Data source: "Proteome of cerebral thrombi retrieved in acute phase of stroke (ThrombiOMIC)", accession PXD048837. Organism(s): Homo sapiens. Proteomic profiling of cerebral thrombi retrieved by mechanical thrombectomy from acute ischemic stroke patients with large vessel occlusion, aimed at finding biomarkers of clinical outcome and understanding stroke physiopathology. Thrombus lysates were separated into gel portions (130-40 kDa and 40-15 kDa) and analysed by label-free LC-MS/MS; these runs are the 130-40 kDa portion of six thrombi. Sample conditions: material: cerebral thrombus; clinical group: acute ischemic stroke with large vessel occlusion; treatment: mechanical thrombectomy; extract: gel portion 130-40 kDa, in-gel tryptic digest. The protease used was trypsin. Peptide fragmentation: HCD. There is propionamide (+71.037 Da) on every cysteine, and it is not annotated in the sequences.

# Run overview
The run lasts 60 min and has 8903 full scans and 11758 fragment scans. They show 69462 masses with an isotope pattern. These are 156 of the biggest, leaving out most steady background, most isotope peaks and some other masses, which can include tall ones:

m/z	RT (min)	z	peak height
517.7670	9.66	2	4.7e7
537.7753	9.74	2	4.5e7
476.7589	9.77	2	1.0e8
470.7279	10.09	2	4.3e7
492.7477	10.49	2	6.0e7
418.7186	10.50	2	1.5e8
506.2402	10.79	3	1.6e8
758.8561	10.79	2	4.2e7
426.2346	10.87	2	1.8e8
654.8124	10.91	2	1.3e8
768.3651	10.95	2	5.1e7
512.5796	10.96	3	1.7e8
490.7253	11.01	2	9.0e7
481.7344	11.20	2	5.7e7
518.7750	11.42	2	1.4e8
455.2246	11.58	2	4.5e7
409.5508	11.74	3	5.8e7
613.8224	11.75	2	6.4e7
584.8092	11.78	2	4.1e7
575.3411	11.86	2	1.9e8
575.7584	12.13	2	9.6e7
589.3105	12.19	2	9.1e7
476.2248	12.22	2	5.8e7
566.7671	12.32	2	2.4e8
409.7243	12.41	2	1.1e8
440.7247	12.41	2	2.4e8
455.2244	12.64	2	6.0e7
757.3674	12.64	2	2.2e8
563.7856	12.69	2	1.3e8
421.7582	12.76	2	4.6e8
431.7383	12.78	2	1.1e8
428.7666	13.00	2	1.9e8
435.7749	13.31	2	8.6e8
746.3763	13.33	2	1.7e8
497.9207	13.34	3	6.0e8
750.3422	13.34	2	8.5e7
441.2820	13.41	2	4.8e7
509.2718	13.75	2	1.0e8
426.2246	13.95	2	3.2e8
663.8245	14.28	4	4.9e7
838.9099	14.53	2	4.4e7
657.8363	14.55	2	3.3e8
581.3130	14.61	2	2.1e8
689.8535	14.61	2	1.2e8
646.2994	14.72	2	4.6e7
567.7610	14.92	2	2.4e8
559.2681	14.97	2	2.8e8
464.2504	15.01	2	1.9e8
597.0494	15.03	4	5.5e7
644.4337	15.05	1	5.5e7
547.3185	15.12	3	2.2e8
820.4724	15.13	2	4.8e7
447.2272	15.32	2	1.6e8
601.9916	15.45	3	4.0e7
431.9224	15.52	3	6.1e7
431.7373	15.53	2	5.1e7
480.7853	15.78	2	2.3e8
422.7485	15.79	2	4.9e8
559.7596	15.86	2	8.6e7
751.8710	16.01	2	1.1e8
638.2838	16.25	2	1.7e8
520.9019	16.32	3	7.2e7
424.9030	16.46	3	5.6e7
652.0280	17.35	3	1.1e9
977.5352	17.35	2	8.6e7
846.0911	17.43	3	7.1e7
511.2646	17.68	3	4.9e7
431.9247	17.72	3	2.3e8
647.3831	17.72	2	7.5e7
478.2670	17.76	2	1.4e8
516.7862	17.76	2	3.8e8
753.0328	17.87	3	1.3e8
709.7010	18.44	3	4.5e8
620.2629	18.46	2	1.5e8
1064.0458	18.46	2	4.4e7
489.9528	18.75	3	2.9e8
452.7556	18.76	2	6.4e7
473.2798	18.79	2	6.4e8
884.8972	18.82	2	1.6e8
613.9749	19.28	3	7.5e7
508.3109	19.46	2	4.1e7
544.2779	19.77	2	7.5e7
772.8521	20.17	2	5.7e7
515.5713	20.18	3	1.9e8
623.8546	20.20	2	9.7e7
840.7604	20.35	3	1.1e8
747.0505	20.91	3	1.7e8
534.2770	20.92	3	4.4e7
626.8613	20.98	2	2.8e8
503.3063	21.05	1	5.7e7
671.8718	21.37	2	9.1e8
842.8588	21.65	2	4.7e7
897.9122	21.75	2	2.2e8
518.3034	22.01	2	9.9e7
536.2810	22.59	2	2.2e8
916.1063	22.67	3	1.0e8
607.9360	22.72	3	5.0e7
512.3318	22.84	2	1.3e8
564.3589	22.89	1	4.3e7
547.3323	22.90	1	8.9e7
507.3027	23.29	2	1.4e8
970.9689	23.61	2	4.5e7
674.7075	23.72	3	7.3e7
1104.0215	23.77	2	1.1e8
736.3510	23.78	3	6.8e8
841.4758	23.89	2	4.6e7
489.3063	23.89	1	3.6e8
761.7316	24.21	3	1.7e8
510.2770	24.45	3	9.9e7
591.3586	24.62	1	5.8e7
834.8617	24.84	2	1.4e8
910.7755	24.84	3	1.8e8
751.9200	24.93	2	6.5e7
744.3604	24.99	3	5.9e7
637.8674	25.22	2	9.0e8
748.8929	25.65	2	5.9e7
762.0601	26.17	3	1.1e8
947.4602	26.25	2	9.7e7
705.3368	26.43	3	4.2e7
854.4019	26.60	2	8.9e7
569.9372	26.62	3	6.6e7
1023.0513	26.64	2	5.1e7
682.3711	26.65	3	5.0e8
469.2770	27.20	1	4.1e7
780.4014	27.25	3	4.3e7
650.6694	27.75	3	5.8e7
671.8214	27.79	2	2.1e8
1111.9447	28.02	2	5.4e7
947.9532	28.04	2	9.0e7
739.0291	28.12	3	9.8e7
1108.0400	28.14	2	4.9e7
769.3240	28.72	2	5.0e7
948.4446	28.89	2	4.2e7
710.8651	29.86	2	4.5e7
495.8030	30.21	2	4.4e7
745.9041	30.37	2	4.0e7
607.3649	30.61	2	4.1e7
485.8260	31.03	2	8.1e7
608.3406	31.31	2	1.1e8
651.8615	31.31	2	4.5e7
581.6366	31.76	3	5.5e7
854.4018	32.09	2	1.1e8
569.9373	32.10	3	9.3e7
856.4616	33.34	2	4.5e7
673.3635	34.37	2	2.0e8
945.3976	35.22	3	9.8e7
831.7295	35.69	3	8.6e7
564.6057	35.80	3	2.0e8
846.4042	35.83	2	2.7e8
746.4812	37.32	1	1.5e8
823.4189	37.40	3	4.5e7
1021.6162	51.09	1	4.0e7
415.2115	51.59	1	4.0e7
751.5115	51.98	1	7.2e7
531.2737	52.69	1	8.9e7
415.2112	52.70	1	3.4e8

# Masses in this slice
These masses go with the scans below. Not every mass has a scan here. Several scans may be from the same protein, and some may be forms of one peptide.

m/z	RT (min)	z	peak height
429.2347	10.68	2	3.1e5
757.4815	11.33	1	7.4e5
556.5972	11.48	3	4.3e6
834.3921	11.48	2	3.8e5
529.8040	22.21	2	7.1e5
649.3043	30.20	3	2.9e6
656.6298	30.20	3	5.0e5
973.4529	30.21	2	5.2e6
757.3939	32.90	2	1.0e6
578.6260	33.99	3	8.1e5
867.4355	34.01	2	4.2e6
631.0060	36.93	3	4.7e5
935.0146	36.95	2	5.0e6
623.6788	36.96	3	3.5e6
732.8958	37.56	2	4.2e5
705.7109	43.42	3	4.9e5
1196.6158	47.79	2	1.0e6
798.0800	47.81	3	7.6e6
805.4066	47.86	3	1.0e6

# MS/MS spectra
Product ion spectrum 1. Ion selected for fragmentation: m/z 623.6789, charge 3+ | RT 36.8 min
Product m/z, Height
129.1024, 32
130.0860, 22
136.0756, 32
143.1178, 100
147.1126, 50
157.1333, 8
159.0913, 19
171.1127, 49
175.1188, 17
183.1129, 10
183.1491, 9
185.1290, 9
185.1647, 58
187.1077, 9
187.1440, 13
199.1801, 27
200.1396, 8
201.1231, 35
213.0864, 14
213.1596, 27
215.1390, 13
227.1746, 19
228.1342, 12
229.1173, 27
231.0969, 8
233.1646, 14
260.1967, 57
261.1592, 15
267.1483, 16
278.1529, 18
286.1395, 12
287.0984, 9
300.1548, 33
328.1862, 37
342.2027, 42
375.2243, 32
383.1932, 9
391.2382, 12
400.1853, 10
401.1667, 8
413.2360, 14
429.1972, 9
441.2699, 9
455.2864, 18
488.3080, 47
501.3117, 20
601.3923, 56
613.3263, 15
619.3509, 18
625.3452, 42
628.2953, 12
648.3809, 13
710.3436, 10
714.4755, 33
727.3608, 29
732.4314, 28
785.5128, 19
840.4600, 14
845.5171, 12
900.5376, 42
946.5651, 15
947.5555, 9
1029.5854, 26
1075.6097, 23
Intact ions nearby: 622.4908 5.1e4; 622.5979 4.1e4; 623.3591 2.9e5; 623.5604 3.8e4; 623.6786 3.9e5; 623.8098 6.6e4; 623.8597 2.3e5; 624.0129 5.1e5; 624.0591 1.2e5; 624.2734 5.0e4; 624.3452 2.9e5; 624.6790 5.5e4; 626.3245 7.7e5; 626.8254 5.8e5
Explained peaks: 147.1126 (y1 +K); 260.1967 (y2 +I); 375.2243 (y3 +D); 488.3080 (y4 +L); 601.3923 (y5 +I); 714.4755 (y6 +L); 785.5128 (y7 +A); 900.5376 (y8 +D); 1029.5854 (y9 +E); 213.1596 (b2 +IV); 328.1862 (b3 +D); 441.2699 (b4 +L); 727.3608 (b7 +GDN); 129.1024 (y1-18); 130.0860 (y1-17); 185.1647 (a2); 286.1395 (DLG internal); 287.0984 (GDN internal); 300.1548 (DAL internal); 342.2027 (ILD internal); 400.1853 (LGDN internal); 401.1667 (DLGD internal); 413.2360 (DALI internal); 429.1972 (LEDA internal); 455.2864 (LILD internal)
Likeliest peptide: IVDLGDNLEDALILDIK - 99%
From: Spectrin alpha chain, erythrocytic 1 (SPTA1, P02549)

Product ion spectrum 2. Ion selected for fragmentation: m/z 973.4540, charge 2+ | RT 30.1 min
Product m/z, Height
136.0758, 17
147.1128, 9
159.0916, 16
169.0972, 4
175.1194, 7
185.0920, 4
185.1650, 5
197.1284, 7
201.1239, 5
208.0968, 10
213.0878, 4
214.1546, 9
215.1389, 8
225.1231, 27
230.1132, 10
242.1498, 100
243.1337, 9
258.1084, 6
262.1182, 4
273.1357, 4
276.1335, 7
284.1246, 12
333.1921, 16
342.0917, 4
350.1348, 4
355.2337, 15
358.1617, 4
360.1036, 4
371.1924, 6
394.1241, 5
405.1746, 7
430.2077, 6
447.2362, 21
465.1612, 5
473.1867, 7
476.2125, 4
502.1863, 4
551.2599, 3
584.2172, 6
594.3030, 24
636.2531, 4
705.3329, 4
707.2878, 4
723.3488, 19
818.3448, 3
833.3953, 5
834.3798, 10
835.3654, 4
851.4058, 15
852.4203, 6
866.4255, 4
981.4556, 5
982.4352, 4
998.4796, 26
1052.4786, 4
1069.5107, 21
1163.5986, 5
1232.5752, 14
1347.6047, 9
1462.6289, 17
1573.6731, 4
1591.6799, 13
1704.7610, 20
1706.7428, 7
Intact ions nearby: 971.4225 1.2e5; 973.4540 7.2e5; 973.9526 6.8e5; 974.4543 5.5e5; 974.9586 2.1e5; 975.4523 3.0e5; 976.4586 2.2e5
Explained peaks: 147.1128 (y1 +K); 333.1921 (y2 +W); 447.2362 (y3 +N); 594.3030 (y4 +F); 723.3488 (y5 +E); 851.4058 (y6 +Q); 998.4796 (y7 +F); 1069.5107 (y8 +A); 1232.5752 (y9 +Y); 1347.6047 (y10 +D); 1462.6289 (y11 +D); 1591.6799 (y12 +E); 1704.7610 (y13 +L); 242.1498 (b2 +LQ); 355.2337 (b3 +L); 430.2077 (y3-17); 705.3329 (y5-18); 833.3953 (y6-18); 834.3798 (y6-17); 981.4556 (y7-17); 1052.4786 (y8-17); 1573.6731 (y12-18); 225.1231 (b2-17); 214.1546 (a2); 215.1389 (LE-28 internal); 230.1132 (QE-28 internal); 243.1337 (LE internal); 258.1084 (QE internal); 262.1182 (FN internal); 276.1335 (FQ internal); 342.0917 (EDD-18 internal); 350.1348 (DYA internal); 358.1617 (LED internal); 360.1036 (EDD internal); 371.1924 (QLE internal); 394.1241 (DDY internal); 405.1746 (FQE internal); 465.1612 (DDYA internal); 473.1867 (LEDD internal); 476.2125 (AFQE internal); 136.0758 (imm Y); 159.0916 (imm W)
Likeliest peptide: LQLEDDYAFQEFNWK - 99%
From: Spectrin alpha chain, erythrocytic 1 (SPTA1, P02549)

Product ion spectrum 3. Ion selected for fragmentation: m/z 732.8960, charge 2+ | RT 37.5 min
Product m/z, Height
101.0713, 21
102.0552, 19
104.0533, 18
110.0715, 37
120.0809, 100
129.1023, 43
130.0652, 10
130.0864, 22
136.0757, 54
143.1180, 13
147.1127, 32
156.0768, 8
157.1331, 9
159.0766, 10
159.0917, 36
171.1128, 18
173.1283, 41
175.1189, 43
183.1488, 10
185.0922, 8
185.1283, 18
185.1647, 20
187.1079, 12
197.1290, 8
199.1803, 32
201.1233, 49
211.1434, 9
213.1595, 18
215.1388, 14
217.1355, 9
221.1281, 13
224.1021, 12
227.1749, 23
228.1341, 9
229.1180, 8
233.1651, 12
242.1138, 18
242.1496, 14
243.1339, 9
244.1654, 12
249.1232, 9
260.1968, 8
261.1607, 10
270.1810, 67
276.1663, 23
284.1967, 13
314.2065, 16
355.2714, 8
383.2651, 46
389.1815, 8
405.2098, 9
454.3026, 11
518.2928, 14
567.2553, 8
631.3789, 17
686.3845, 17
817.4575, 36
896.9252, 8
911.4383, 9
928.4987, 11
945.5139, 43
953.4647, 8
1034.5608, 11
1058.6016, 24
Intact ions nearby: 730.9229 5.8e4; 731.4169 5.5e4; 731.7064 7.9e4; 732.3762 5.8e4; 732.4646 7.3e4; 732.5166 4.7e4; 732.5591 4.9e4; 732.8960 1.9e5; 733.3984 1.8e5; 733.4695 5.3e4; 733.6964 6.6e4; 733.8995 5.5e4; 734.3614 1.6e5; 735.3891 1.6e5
Explained peaks: 175.1189 (y1 +R); 276.1663 (y2 +T); 405.2098 (y3 +E); 518.2928 (y4 +L); 631.3789 (y5 +I); 817.4575 (y6 +W); 945.5139 (y7 +Q); 1058.6016 (y8 +L); 159.0766 (b2 +AS); 928.4987 (y7-17); 242.1138 (b3-18); 389.1815 (b4-18); 101.0713 (imm Q); 102.0552 (imm E); 120.0809 (imm F); 159.0917 (imm W)
Likeliest peptide: ASTFLQWILETR - 99%
From: Spectrin alpha chain, erythrocytic 1 (SPTA1, P02549)

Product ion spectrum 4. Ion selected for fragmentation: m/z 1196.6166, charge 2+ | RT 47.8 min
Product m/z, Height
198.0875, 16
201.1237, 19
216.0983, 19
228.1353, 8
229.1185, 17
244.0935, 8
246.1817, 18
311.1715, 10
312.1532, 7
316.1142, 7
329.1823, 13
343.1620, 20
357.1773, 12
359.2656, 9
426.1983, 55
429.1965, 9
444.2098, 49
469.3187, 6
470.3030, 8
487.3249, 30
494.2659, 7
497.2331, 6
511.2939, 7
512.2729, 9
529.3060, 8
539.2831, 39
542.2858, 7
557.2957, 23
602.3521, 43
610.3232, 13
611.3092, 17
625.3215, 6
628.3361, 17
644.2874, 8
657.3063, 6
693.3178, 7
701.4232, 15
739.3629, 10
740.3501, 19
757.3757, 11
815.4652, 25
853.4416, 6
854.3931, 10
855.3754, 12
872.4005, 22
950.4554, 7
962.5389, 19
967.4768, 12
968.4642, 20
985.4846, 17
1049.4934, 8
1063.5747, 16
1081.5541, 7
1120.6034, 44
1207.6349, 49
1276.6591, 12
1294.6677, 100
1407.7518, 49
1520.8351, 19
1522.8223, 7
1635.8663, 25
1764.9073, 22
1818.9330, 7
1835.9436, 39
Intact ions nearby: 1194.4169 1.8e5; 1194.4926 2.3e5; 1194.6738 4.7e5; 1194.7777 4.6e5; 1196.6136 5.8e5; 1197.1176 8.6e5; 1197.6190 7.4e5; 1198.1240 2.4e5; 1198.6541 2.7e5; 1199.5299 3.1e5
Explained peaks: 246.1817 (y2 +VK); 359.2656 (y3 +I); 487.3249 (y4 +Q); 602.3521 (y5 +D); 701.4232 (y6 +V); 815.4652 (y7 +N); 962.5389 (y8 +F); 1063.5747 (y9 +T); 1120.6034 (y10 +G); 1207.6349 (y11 +S); 1294.6677 (y12 +S); 1407.7518 (y13 +L); 1520.8351 (y14 +L); 1635.8663 (y15 +D); 1764.9073 (y16 +E); 1835.9436 (y17 +A); 229.1185 (b2 +DL); 343.1620 (b3 +N); 444.2098 (b4 +T); 557.2957 (b5 +L); 628.3361 (b6 +A); 757.3757 (b7 +E); 872.4005 (b8 +D); 985.4846 (b9 +L); 470.3030 (y4-17); 1276.6591 (y12-18); 426.1983 (b4-18); 539.2831 (b5-18); 610.3232 (b6-18); 611.3092 (b6-17); 739.3629 (b7-18); 740.3501 (b7-17); 854.3931 (b8-18); 855.3754 (b8-17); 967.4768 (b9-18); 968.4642 (b9-17); 1081.5541 (b10-17); 201.1237 (a2); 198.0875 (NT-18 internal); 216.0983 (NT internal); 228.1353 (LN internal); 244.0935 (DQ internal); 311.1715 (LNT-18 internal); 316.1142 (AED internal); 329.1823 (LNT internal); 357.1773 (DQI internal); 429.1965 (LAED internal)
Likeliest peptide: DLNTLAEDLLSSGTFNVDQIVK - 99%
From: Spectrin alpha chain, erythrocytic 1 (SPTA1, P02549)

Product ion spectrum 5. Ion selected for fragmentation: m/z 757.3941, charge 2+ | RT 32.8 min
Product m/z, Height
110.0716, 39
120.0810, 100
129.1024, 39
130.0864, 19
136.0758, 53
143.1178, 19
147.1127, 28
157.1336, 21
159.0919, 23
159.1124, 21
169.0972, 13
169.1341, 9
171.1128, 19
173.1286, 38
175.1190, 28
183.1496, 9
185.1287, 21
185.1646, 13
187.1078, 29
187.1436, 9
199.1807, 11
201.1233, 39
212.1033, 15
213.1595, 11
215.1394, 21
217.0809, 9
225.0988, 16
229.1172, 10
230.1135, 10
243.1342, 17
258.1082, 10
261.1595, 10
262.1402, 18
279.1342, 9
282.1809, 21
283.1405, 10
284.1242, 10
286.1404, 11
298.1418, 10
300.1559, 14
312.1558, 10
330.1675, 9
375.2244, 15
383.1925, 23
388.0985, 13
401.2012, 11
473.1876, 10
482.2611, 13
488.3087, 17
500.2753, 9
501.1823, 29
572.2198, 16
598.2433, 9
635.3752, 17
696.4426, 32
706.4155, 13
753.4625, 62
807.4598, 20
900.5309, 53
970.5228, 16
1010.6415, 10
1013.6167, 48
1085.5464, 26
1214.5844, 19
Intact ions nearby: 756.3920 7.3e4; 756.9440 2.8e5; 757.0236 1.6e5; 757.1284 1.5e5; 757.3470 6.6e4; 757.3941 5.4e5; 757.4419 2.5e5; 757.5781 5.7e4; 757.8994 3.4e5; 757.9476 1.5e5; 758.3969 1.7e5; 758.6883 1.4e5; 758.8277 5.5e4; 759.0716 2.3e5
Explained peaks: 147.1127 (y1 +K); 262.1402 (y2 +D); 375.2244 (y3 +I); 488.3087 (y4 +L); 635.3752 (y5 +F); 706.4155 (y6 +A); 807.4598 (y7 +T); 970.5228 (y8 +Y); 1085.5464 (y9 +D); 1214.5844 (y10 +E); 187.1078 (b2 +VS); 129.1024 (y1-18); 130.0864 (y1-17); 169.0972 (b2-18); 282.1809 (b3-18); 159.1124 (a2); 312.1558 (SLE-18 internal); 330.1675 (SLE internal); 120.0810 (imm F); 136.0758 (imm Y)
Likeliest peptide: VSLEDYTAFLIDK - 99%
From: Spectrin alpha chain, erythrocytic 1 (SPTA1, P02549)

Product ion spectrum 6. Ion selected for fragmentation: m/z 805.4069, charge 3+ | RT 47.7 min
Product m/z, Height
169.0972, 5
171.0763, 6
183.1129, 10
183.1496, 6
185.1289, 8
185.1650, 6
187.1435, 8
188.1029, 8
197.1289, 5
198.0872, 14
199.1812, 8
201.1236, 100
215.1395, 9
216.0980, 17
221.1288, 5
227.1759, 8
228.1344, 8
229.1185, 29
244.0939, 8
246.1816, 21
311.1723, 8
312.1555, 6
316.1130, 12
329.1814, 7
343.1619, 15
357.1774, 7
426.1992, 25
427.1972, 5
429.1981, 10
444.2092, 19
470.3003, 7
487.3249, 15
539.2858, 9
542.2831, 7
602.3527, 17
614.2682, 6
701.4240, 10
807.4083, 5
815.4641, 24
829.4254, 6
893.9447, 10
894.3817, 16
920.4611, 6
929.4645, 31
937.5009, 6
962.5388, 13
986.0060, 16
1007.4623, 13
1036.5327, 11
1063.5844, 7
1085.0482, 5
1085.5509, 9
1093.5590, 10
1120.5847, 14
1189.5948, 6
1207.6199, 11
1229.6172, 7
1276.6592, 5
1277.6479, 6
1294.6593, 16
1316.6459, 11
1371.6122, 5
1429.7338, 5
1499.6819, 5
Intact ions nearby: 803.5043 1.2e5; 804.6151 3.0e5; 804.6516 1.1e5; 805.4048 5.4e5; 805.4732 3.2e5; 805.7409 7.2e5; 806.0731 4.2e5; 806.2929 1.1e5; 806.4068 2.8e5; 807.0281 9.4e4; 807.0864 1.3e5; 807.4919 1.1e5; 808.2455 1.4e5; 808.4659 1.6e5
Relative to scan 4, the neutral mass is about 21.98 Da heavier. Shared peaks include scan 4's y2, y4, y5, y6, y7, y8, y9 and y12. Moved by the same mass: scan 4's b8 to 894.3817, b9 to 1007.4623.
Explained peaks: 246.1816 (y2 +VK); 487.3249 (y4 +QI); 602.3527 (y5 +D); 701.4240 (y6 +V); 815.4641 (y7 +N); 962.5388 (y8 +F); 1063.5844 (y9 +T); 1294.6593 (y12 +SSG); 829.4254 (y15^2+ +D[+21.9819]LL); 893.9447 (y16^2+ +E); 929.4645 (y17^2+ +A); 986.0060 (y18^2+ +L); 1036.5327 (y19^2+ +T); 1093.5590 (y20^2+ +N); 229.1185 (b2 +DL); 343.1619 (b3 +N); 444.2092 (b4 +T); 894.3817 (b8); 1007.4623 (b9 +L); 470.3003 (y4-17); 1276.6592 (y12-18); 1277.6479 (y12-17); 920.4611 (y17-18^2+); 1085.0482 (y20-17^2+); 426.1992 (b4-18); 539.2858 (b5-18); 201.1236 (a2); 185.1289 (LA internal); 187.1435 (TL-28 internal); 188.1029 (NT-28 internal); 197.1289 (TL-18 internal); 198.0872 (NT-18 internal); 199.1812 (LL-28 internal); 215.1395 (TL internal); 216.0980 (NT internal); 227.1759 (LL internal); 228.1344 (LN internal); 244.0939 (DQ internal); 311.1723 (LNT-18 internal); 329.1814 (LNT internal); 357.1774 (DQI internal); 1085.5509 (y20-17^2+ iso1)
Likeliest peptide: DLNTLAEDLLSSGTFNVDQIVK plus a sodium ion in place of a proton (+21.982 Da), site not determined - 90%
From: Spectrin alpha chain, erythrocytic 1 (SPTA1, P02549)

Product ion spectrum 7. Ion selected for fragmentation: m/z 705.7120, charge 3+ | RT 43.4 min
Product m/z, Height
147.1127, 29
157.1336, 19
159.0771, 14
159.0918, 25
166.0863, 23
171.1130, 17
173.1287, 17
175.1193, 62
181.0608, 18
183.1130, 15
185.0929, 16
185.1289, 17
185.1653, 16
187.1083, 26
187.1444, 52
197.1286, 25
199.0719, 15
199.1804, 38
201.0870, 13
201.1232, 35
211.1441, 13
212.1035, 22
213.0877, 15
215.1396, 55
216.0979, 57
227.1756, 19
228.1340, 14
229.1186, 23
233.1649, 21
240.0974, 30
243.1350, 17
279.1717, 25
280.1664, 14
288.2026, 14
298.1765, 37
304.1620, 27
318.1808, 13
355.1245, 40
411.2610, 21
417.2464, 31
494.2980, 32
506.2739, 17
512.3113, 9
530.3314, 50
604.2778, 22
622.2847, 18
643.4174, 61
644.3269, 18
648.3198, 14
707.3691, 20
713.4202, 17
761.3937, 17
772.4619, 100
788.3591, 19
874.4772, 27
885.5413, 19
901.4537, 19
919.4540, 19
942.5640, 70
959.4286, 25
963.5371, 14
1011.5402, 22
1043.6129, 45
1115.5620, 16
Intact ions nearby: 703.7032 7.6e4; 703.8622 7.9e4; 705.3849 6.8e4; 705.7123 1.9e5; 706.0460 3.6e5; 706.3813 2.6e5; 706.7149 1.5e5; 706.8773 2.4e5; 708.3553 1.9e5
Explained peaks: 175.1193 (y1 +R); 304.1620 (y2 +E); 417.2464 (y3 +L); 530.3314 (y4 +L); 643.4174 (y5 +I); 772.4619 (y6 +E); 885.5413 (y7 +I); 942.5640 (y8 +G); 1043.6129 (y9 +T); 187.1083 (b2 +VS); 644.3269 (b6); 959.4286 (b9 +AED)
Likeliest peptide: VSSQELAEDLTGIEILLER - 99%
From: Spectrin alpha chain, erythrocytic 1 (SPTA1, P02549)

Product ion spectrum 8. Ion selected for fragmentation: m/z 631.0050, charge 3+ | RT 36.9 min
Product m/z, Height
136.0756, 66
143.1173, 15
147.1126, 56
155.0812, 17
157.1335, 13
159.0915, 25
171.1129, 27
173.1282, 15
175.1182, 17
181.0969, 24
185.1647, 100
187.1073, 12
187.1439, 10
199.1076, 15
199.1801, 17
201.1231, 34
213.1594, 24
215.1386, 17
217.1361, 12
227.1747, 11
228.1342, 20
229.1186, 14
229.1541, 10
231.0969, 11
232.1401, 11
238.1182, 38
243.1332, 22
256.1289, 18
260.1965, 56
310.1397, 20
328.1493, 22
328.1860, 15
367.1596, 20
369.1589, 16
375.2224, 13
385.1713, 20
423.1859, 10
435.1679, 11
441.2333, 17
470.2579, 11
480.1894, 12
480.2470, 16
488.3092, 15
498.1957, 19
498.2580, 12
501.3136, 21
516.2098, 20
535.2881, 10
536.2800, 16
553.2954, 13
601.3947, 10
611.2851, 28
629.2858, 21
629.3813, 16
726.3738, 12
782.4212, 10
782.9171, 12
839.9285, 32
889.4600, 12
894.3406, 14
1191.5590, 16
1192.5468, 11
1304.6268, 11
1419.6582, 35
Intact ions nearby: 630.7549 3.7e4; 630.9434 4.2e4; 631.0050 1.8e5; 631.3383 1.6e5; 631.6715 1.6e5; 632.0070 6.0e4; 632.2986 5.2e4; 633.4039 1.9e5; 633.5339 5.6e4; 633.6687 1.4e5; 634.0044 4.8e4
Compared with scan 1, the neutral mass is about 21.98 Da heavier. Shared peaks include scan 1's b2, b3, y1, y2, y3, y4 and y5.
Explained peaks: 147.1126 (y1 +K); 260.1965 (y2 +I); 375.2224 (y3 +D); 488.3092 (y4 +L); 601.3947 (y5 +I); 782.4212 (y14^2+); 839.9285 (y15^2+ +D); 889.4600 (y16^2+ +V); 213.1594 (b2 +IV); 328.1860 (b3 +D); 185.1647 (a2); 782.9171 (y14^2+ iso1)
Likeliest peptide: IVDLGDNLEDALILDIK + a sodium ion in place of a proton (+21.982 Da) (site open) - 90%
From: Spectrin alpha chain, erythrocytic 1 (SPTA1, P02549)

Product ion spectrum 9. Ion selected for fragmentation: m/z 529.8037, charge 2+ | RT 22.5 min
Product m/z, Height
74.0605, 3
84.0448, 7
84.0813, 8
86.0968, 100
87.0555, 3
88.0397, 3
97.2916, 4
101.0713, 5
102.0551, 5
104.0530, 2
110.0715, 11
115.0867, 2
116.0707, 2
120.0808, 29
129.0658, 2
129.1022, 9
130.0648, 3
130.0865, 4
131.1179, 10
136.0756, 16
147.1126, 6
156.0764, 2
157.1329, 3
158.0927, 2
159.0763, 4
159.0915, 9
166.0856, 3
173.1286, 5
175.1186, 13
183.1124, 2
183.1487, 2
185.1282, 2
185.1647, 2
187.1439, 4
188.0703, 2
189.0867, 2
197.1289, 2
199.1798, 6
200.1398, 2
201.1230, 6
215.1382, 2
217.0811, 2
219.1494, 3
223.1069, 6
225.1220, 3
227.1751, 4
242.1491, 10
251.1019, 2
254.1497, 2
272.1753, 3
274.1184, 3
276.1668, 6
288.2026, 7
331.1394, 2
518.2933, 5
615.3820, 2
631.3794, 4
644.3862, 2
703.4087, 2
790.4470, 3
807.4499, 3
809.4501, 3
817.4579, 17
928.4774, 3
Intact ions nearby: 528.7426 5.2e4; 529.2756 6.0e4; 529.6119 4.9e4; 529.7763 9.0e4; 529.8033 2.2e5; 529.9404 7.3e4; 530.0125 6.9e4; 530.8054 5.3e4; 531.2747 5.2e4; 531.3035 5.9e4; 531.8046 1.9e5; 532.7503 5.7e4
Compared with scan 3, the neutral mass is about 406.18 Da lighter. The peaks in common include that scan's y1, y2, y4, y5 and y6.
Explained peaks: 175.1186 (y1 +R); 276.1668 (y2 +T); 518.2933 (y4 +LE); 631.3794 (y5 +I); 817.4579 (y6 +W); 242.1491 (b2 +LQ); 158.0927 (y1-17); 225.1220 (b2-17); 199.1798 (IL-28 internal); 227.1751 (IL internal); 74.0605 (imm T); 84.0448 (imm E-18); 86.0968 (imm L/I); 101.0713 (imm Q); 102.0551 (imm E); 159.0915 (imm W)
Likeliest peptide: LQWILETR - 98%
From: Spectrin alpha chain, erythrocytic 1 (SPTA1, P02549)

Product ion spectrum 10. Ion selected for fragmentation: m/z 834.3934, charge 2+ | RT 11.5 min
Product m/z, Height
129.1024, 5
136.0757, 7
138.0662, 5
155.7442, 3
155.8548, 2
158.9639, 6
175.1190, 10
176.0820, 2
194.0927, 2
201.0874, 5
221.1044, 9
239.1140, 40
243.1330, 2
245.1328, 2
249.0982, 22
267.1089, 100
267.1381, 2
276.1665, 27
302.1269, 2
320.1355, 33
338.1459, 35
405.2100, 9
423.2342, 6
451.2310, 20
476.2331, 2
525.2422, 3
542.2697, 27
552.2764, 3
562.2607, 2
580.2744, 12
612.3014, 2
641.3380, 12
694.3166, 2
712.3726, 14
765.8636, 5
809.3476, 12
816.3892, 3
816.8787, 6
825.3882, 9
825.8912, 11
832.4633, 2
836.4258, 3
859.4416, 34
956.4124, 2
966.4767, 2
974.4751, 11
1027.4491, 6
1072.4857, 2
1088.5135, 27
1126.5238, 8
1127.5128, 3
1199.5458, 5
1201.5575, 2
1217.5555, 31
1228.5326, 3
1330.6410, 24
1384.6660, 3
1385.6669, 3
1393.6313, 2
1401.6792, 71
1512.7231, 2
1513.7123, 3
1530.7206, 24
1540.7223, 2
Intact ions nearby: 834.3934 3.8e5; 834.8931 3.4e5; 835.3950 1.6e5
Explained peaks: 175.1190 (y1 +R); 276.1665 (y2 +T); 405.2100 (y3 +E); 542.2697 (y4 +H); 641.3380 (y5 +V); 712.3726 (y6 +A); 859.4416 (y7 +F); 974.4751 (y8 +D); 1088.5135 (y9 +N); 1217.5555 (y10 +E); 1330.6410 (y11 +L); 1401.6792 (y12 +A); 1530.7206 (y13 +E); 765.8636 (y13^2+); 267.1089 (b2 +HE); 338.1459 (b3 +A); 451.2310 (b4 +L); 580.2744 (b5 +E); 694.3166 (b6 +N); 809.3476 (b7 +D); 956.4124 (b8 +F); 1027.4491 (b9 +A); 1126.5238 (b10 +V); 525.2422 (y4-17); 1199.5458 (y10-18); 1512.7231 (y13-18); 249.0982 (b2-18); 320.1355 (b3-18); 562.2607 (b5-18); 239.1140 (a2); 423.2342 (a4); 552.2764 (a5); 825.3882 (prec-18^2+); 201.0874 (EA internal); 243.1330 (LE internal); 825.8912 (prec-18^2+ iso1)
Likeliest peptide: HEALENDFAVHETR - 99%
From: Spectrin alpha chain, erythrocytic 1 (SPTA1, P02549)

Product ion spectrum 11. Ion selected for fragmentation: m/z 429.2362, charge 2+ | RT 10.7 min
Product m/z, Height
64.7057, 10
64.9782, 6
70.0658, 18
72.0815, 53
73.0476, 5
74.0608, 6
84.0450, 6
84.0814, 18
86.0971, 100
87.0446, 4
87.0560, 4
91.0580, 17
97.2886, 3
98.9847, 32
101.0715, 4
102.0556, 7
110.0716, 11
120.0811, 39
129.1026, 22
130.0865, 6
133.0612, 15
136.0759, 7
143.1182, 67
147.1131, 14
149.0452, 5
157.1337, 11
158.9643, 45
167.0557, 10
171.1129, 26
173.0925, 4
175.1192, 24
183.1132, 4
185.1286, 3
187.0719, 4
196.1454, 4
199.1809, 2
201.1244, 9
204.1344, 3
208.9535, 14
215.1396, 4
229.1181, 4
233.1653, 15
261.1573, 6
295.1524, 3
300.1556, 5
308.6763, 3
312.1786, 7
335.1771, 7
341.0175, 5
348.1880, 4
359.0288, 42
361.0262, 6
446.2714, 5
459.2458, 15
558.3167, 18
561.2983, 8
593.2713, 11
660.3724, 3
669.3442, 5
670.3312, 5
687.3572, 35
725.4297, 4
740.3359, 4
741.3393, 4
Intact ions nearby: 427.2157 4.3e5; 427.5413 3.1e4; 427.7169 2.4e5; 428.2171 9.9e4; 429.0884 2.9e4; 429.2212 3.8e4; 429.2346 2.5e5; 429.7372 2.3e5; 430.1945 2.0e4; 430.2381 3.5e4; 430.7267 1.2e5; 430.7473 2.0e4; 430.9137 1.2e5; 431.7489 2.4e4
Explained peaks: 175.1192 (y1 +R); 312.1786 (y2 +H); 459.2458 (y3 +F); 558.3167 (y4 +V); 687.3572 (y5 +E); 171.1129 (b2 +AV); 300.1556 (b3 +E); 295.1524 (y2-17); 669.3442 (y5-18); 670.3312 (y5-17); 335.1771 (y5-18^2+); 143.1182 (a2); 72.0815 (imm V); 84.0450 (imm E-18); 102.0556 (imm E); 110.0716 (imm H); 120.0811 (imm F)
Likeliest peptide: AVEVFHR - 99%
From: Spectrin alpha chain, erythrocytic 1 (SPTA1, P02549)

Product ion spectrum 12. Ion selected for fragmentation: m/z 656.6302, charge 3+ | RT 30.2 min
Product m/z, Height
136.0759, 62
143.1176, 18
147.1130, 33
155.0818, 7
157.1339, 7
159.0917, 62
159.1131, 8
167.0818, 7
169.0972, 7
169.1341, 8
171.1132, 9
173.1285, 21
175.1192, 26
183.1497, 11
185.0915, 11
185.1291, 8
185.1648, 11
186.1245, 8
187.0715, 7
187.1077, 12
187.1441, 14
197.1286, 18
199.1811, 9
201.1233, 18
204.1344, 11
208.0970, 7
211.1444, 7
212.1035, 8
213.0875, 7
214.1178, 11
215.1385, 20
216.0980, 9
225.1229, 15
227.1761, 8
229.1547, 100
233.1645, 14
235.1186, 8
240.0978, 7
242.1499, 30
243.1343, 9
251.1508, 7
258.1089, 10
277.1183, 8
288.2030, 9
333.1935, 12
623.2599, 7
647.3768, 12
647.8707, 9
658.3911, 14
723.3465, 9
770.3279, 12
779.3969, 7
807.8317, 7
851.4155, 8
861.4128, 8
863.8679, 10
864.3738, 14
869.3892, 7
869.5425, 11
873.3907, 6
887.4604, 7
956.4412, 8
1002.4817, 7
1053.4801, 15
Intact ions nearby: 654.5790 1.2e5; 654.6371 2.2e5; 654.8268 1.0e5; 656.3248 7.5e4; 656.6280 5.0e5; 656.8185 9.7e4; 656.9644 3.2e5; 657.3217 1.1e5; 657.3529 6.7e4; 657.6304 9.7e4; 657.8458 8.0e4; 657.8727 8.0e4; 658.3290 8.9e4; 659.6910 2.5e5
Explained peaks: 147.1130 (y1 +K); 333.1935 (y2 +W); 873.3907 (y6); 863.8679 (y13^2+); 242.1499 (b2 +LQ); 225.1229 (b2-17); 136.0759 (imm Y); 159.0917 (imm W); 864.3738 (y13^2+ iso1)
Likeliest peptide: LQLEDDYAFQEFNWK + a sodium ion in place of a proton (+21.982 Da) (site open) - 35%
From: Spectrin alpha chain, erythrocytic 1 (SPTA1, P02549), if the peptide is right

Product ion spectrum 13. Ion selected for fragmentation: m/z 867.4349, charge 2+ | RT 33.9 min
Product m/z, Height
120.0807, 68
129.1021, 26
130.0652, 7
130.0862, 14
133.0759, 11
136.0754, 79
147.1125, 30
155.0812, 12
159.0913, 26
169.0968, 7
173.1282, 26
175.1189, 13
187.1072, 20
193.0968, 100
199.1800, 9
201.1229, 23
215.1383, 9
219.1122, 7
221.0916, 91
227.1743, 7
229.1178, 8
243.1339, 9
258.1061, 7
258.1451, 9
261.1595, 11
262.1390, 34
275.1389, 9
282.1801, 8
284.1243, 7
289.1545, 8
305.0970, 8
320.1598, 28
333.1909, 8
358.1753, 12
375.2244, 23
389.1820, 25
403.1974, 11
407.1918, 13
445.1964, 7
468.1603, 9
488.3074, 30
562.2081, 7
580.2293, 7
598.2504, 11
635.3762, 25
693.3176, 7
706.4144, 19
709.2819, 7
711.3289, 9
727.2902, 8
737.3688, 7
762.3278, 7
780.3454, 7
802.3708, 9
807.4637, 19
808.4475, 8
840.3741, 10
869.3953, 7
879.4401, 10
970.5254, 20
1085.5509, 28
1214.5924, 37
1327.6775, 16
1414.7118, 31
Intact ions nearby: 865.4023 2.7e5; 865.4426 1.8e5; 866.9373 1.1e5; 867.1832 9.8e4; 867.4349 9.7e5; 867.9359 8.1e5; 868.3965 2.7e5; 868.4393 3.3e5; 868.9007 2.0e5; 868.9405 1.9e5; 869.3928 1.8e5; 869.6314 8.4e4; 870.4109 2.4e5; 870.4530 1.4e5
Compared with scan 5, the neutral mass is about 220.08 Da heavier. Recurring here: scan 5's y3, y4, y5, y6, y7, y8, y9 and y10. Moved by the same mass: that scan's b2 to 407.1918 (b4 here).
Explained peaks: 147.1125 (y1 +K); 262.1390 (y2 +D); 375.2244 (y3 +I); 488.3074 (y4 +L); 635.3762 (y5 +F); 706.4144 (y6 +A); 807.4637 (y7 +T); 970.5254 (y8 +Y); 1085.5509 (y9 +D); 1214.5924 (y10 +E); 1327.6775 (y11 +L); 1414.7118 (y12 +S); 221.0916 (b2 +GY); 320.1598 (b3 +V); 407.1918 (b4 +S); 129.1021 (y1-18); 130.0862 (y1-17); 389.1820 (b4-18); 193.0968 (a2); 169.0968 (VS-18 internal); 173.1282 (SL-28 internal); 187.1072 (VS internal); 199.1800 (LI-28 internal); 201.1229 (SL internal); 215.1383 (LE-28 internal); 219.1122 (AF internal); 227.1743 (LI internal); 229.1178 (ID internal); 243.1339 (LE internal); 261.1595 (FL internal); 445.1964 (SLED internal); 120.0807 (imm F); 136.0754 (imm Y)
Likeliest peptide: GYVSLEDYTAFLIDK - 99%
From: Spectrin alpha chain, erythrocytic 1 (SPTA1, P02549)

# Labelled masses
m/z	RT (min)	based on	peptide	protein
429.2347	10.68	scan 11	AVEVFHR	SPTA1
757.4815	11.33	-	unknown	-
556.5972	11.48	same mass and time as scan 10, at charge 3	HEALENDFAVHETR	SPTA1
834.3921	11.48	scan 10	HEALENDFAVHETR	SPTA1
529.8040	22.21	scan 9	LQWILETR	SPTA1
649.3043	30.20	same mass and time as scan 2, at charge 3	LQLEDDYAFQEFNWK	SPTA1
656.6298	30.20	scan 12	LQLEDDYAFQEFNWK, carrying a sodium ion in place of a proton (+21.982 Da) at an undetermined site (only a guess)	SPTA1, if the peptide is right
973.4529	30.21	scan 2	LQLEDDYAFQEFNWK	SPTA1
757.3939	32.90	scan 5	VSLEDYTAFLIDK	SPTA1
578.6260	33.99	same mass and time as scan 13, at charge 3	GYVSLEDYTAFLIDK	SPTA1
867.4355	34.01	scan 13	GYVSLEDYTAFLIDK	SPTA1
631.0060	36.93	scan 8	IVDLGDNLEDALILDIK, carrying a sodium ion in place of a proton (+21.982 Da) at an undetermined site	SPTA1
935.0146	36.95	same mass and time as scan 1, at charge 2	IVDLGDNLEDALILDIK	SPTA1
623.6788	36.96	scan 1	IVDLGDNLEDALILDIK	SPTA1
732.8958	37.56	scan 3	ASTFLQWILETR	SPTA1
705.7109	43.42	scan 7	VSSQELAEDLTGIEILLER	SPTA1
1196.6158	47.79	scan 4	DLNTLAEDLLSSGTFNVDQIVK	SPTA1
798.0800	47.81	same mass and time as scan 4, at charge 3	DLNTLAEDLLSSGTFNVDQIVK	SPTA1
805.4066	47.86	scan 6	DLNTLAEDLLSSGTFNVDQIVK, carrying a sodium ion in place of a proton (+21.982 Da) at an undetermined site	SPTA1

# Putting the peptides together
- Scans 1, 2, 3, 4, 5, 6, 7, 8, 9, 10, 11 and 13: 10 peptides of Spectrin alpha chain, erythrocytic 1 (SPTA1, P02549). These scans cover residues 1184-1190, 1312-1330, 1665-1686, 1861-1874, 1922-1936, 2166-2177, 2216-2232 and 2332-2346 of its 2419 residues. Scan 12 may belong here too.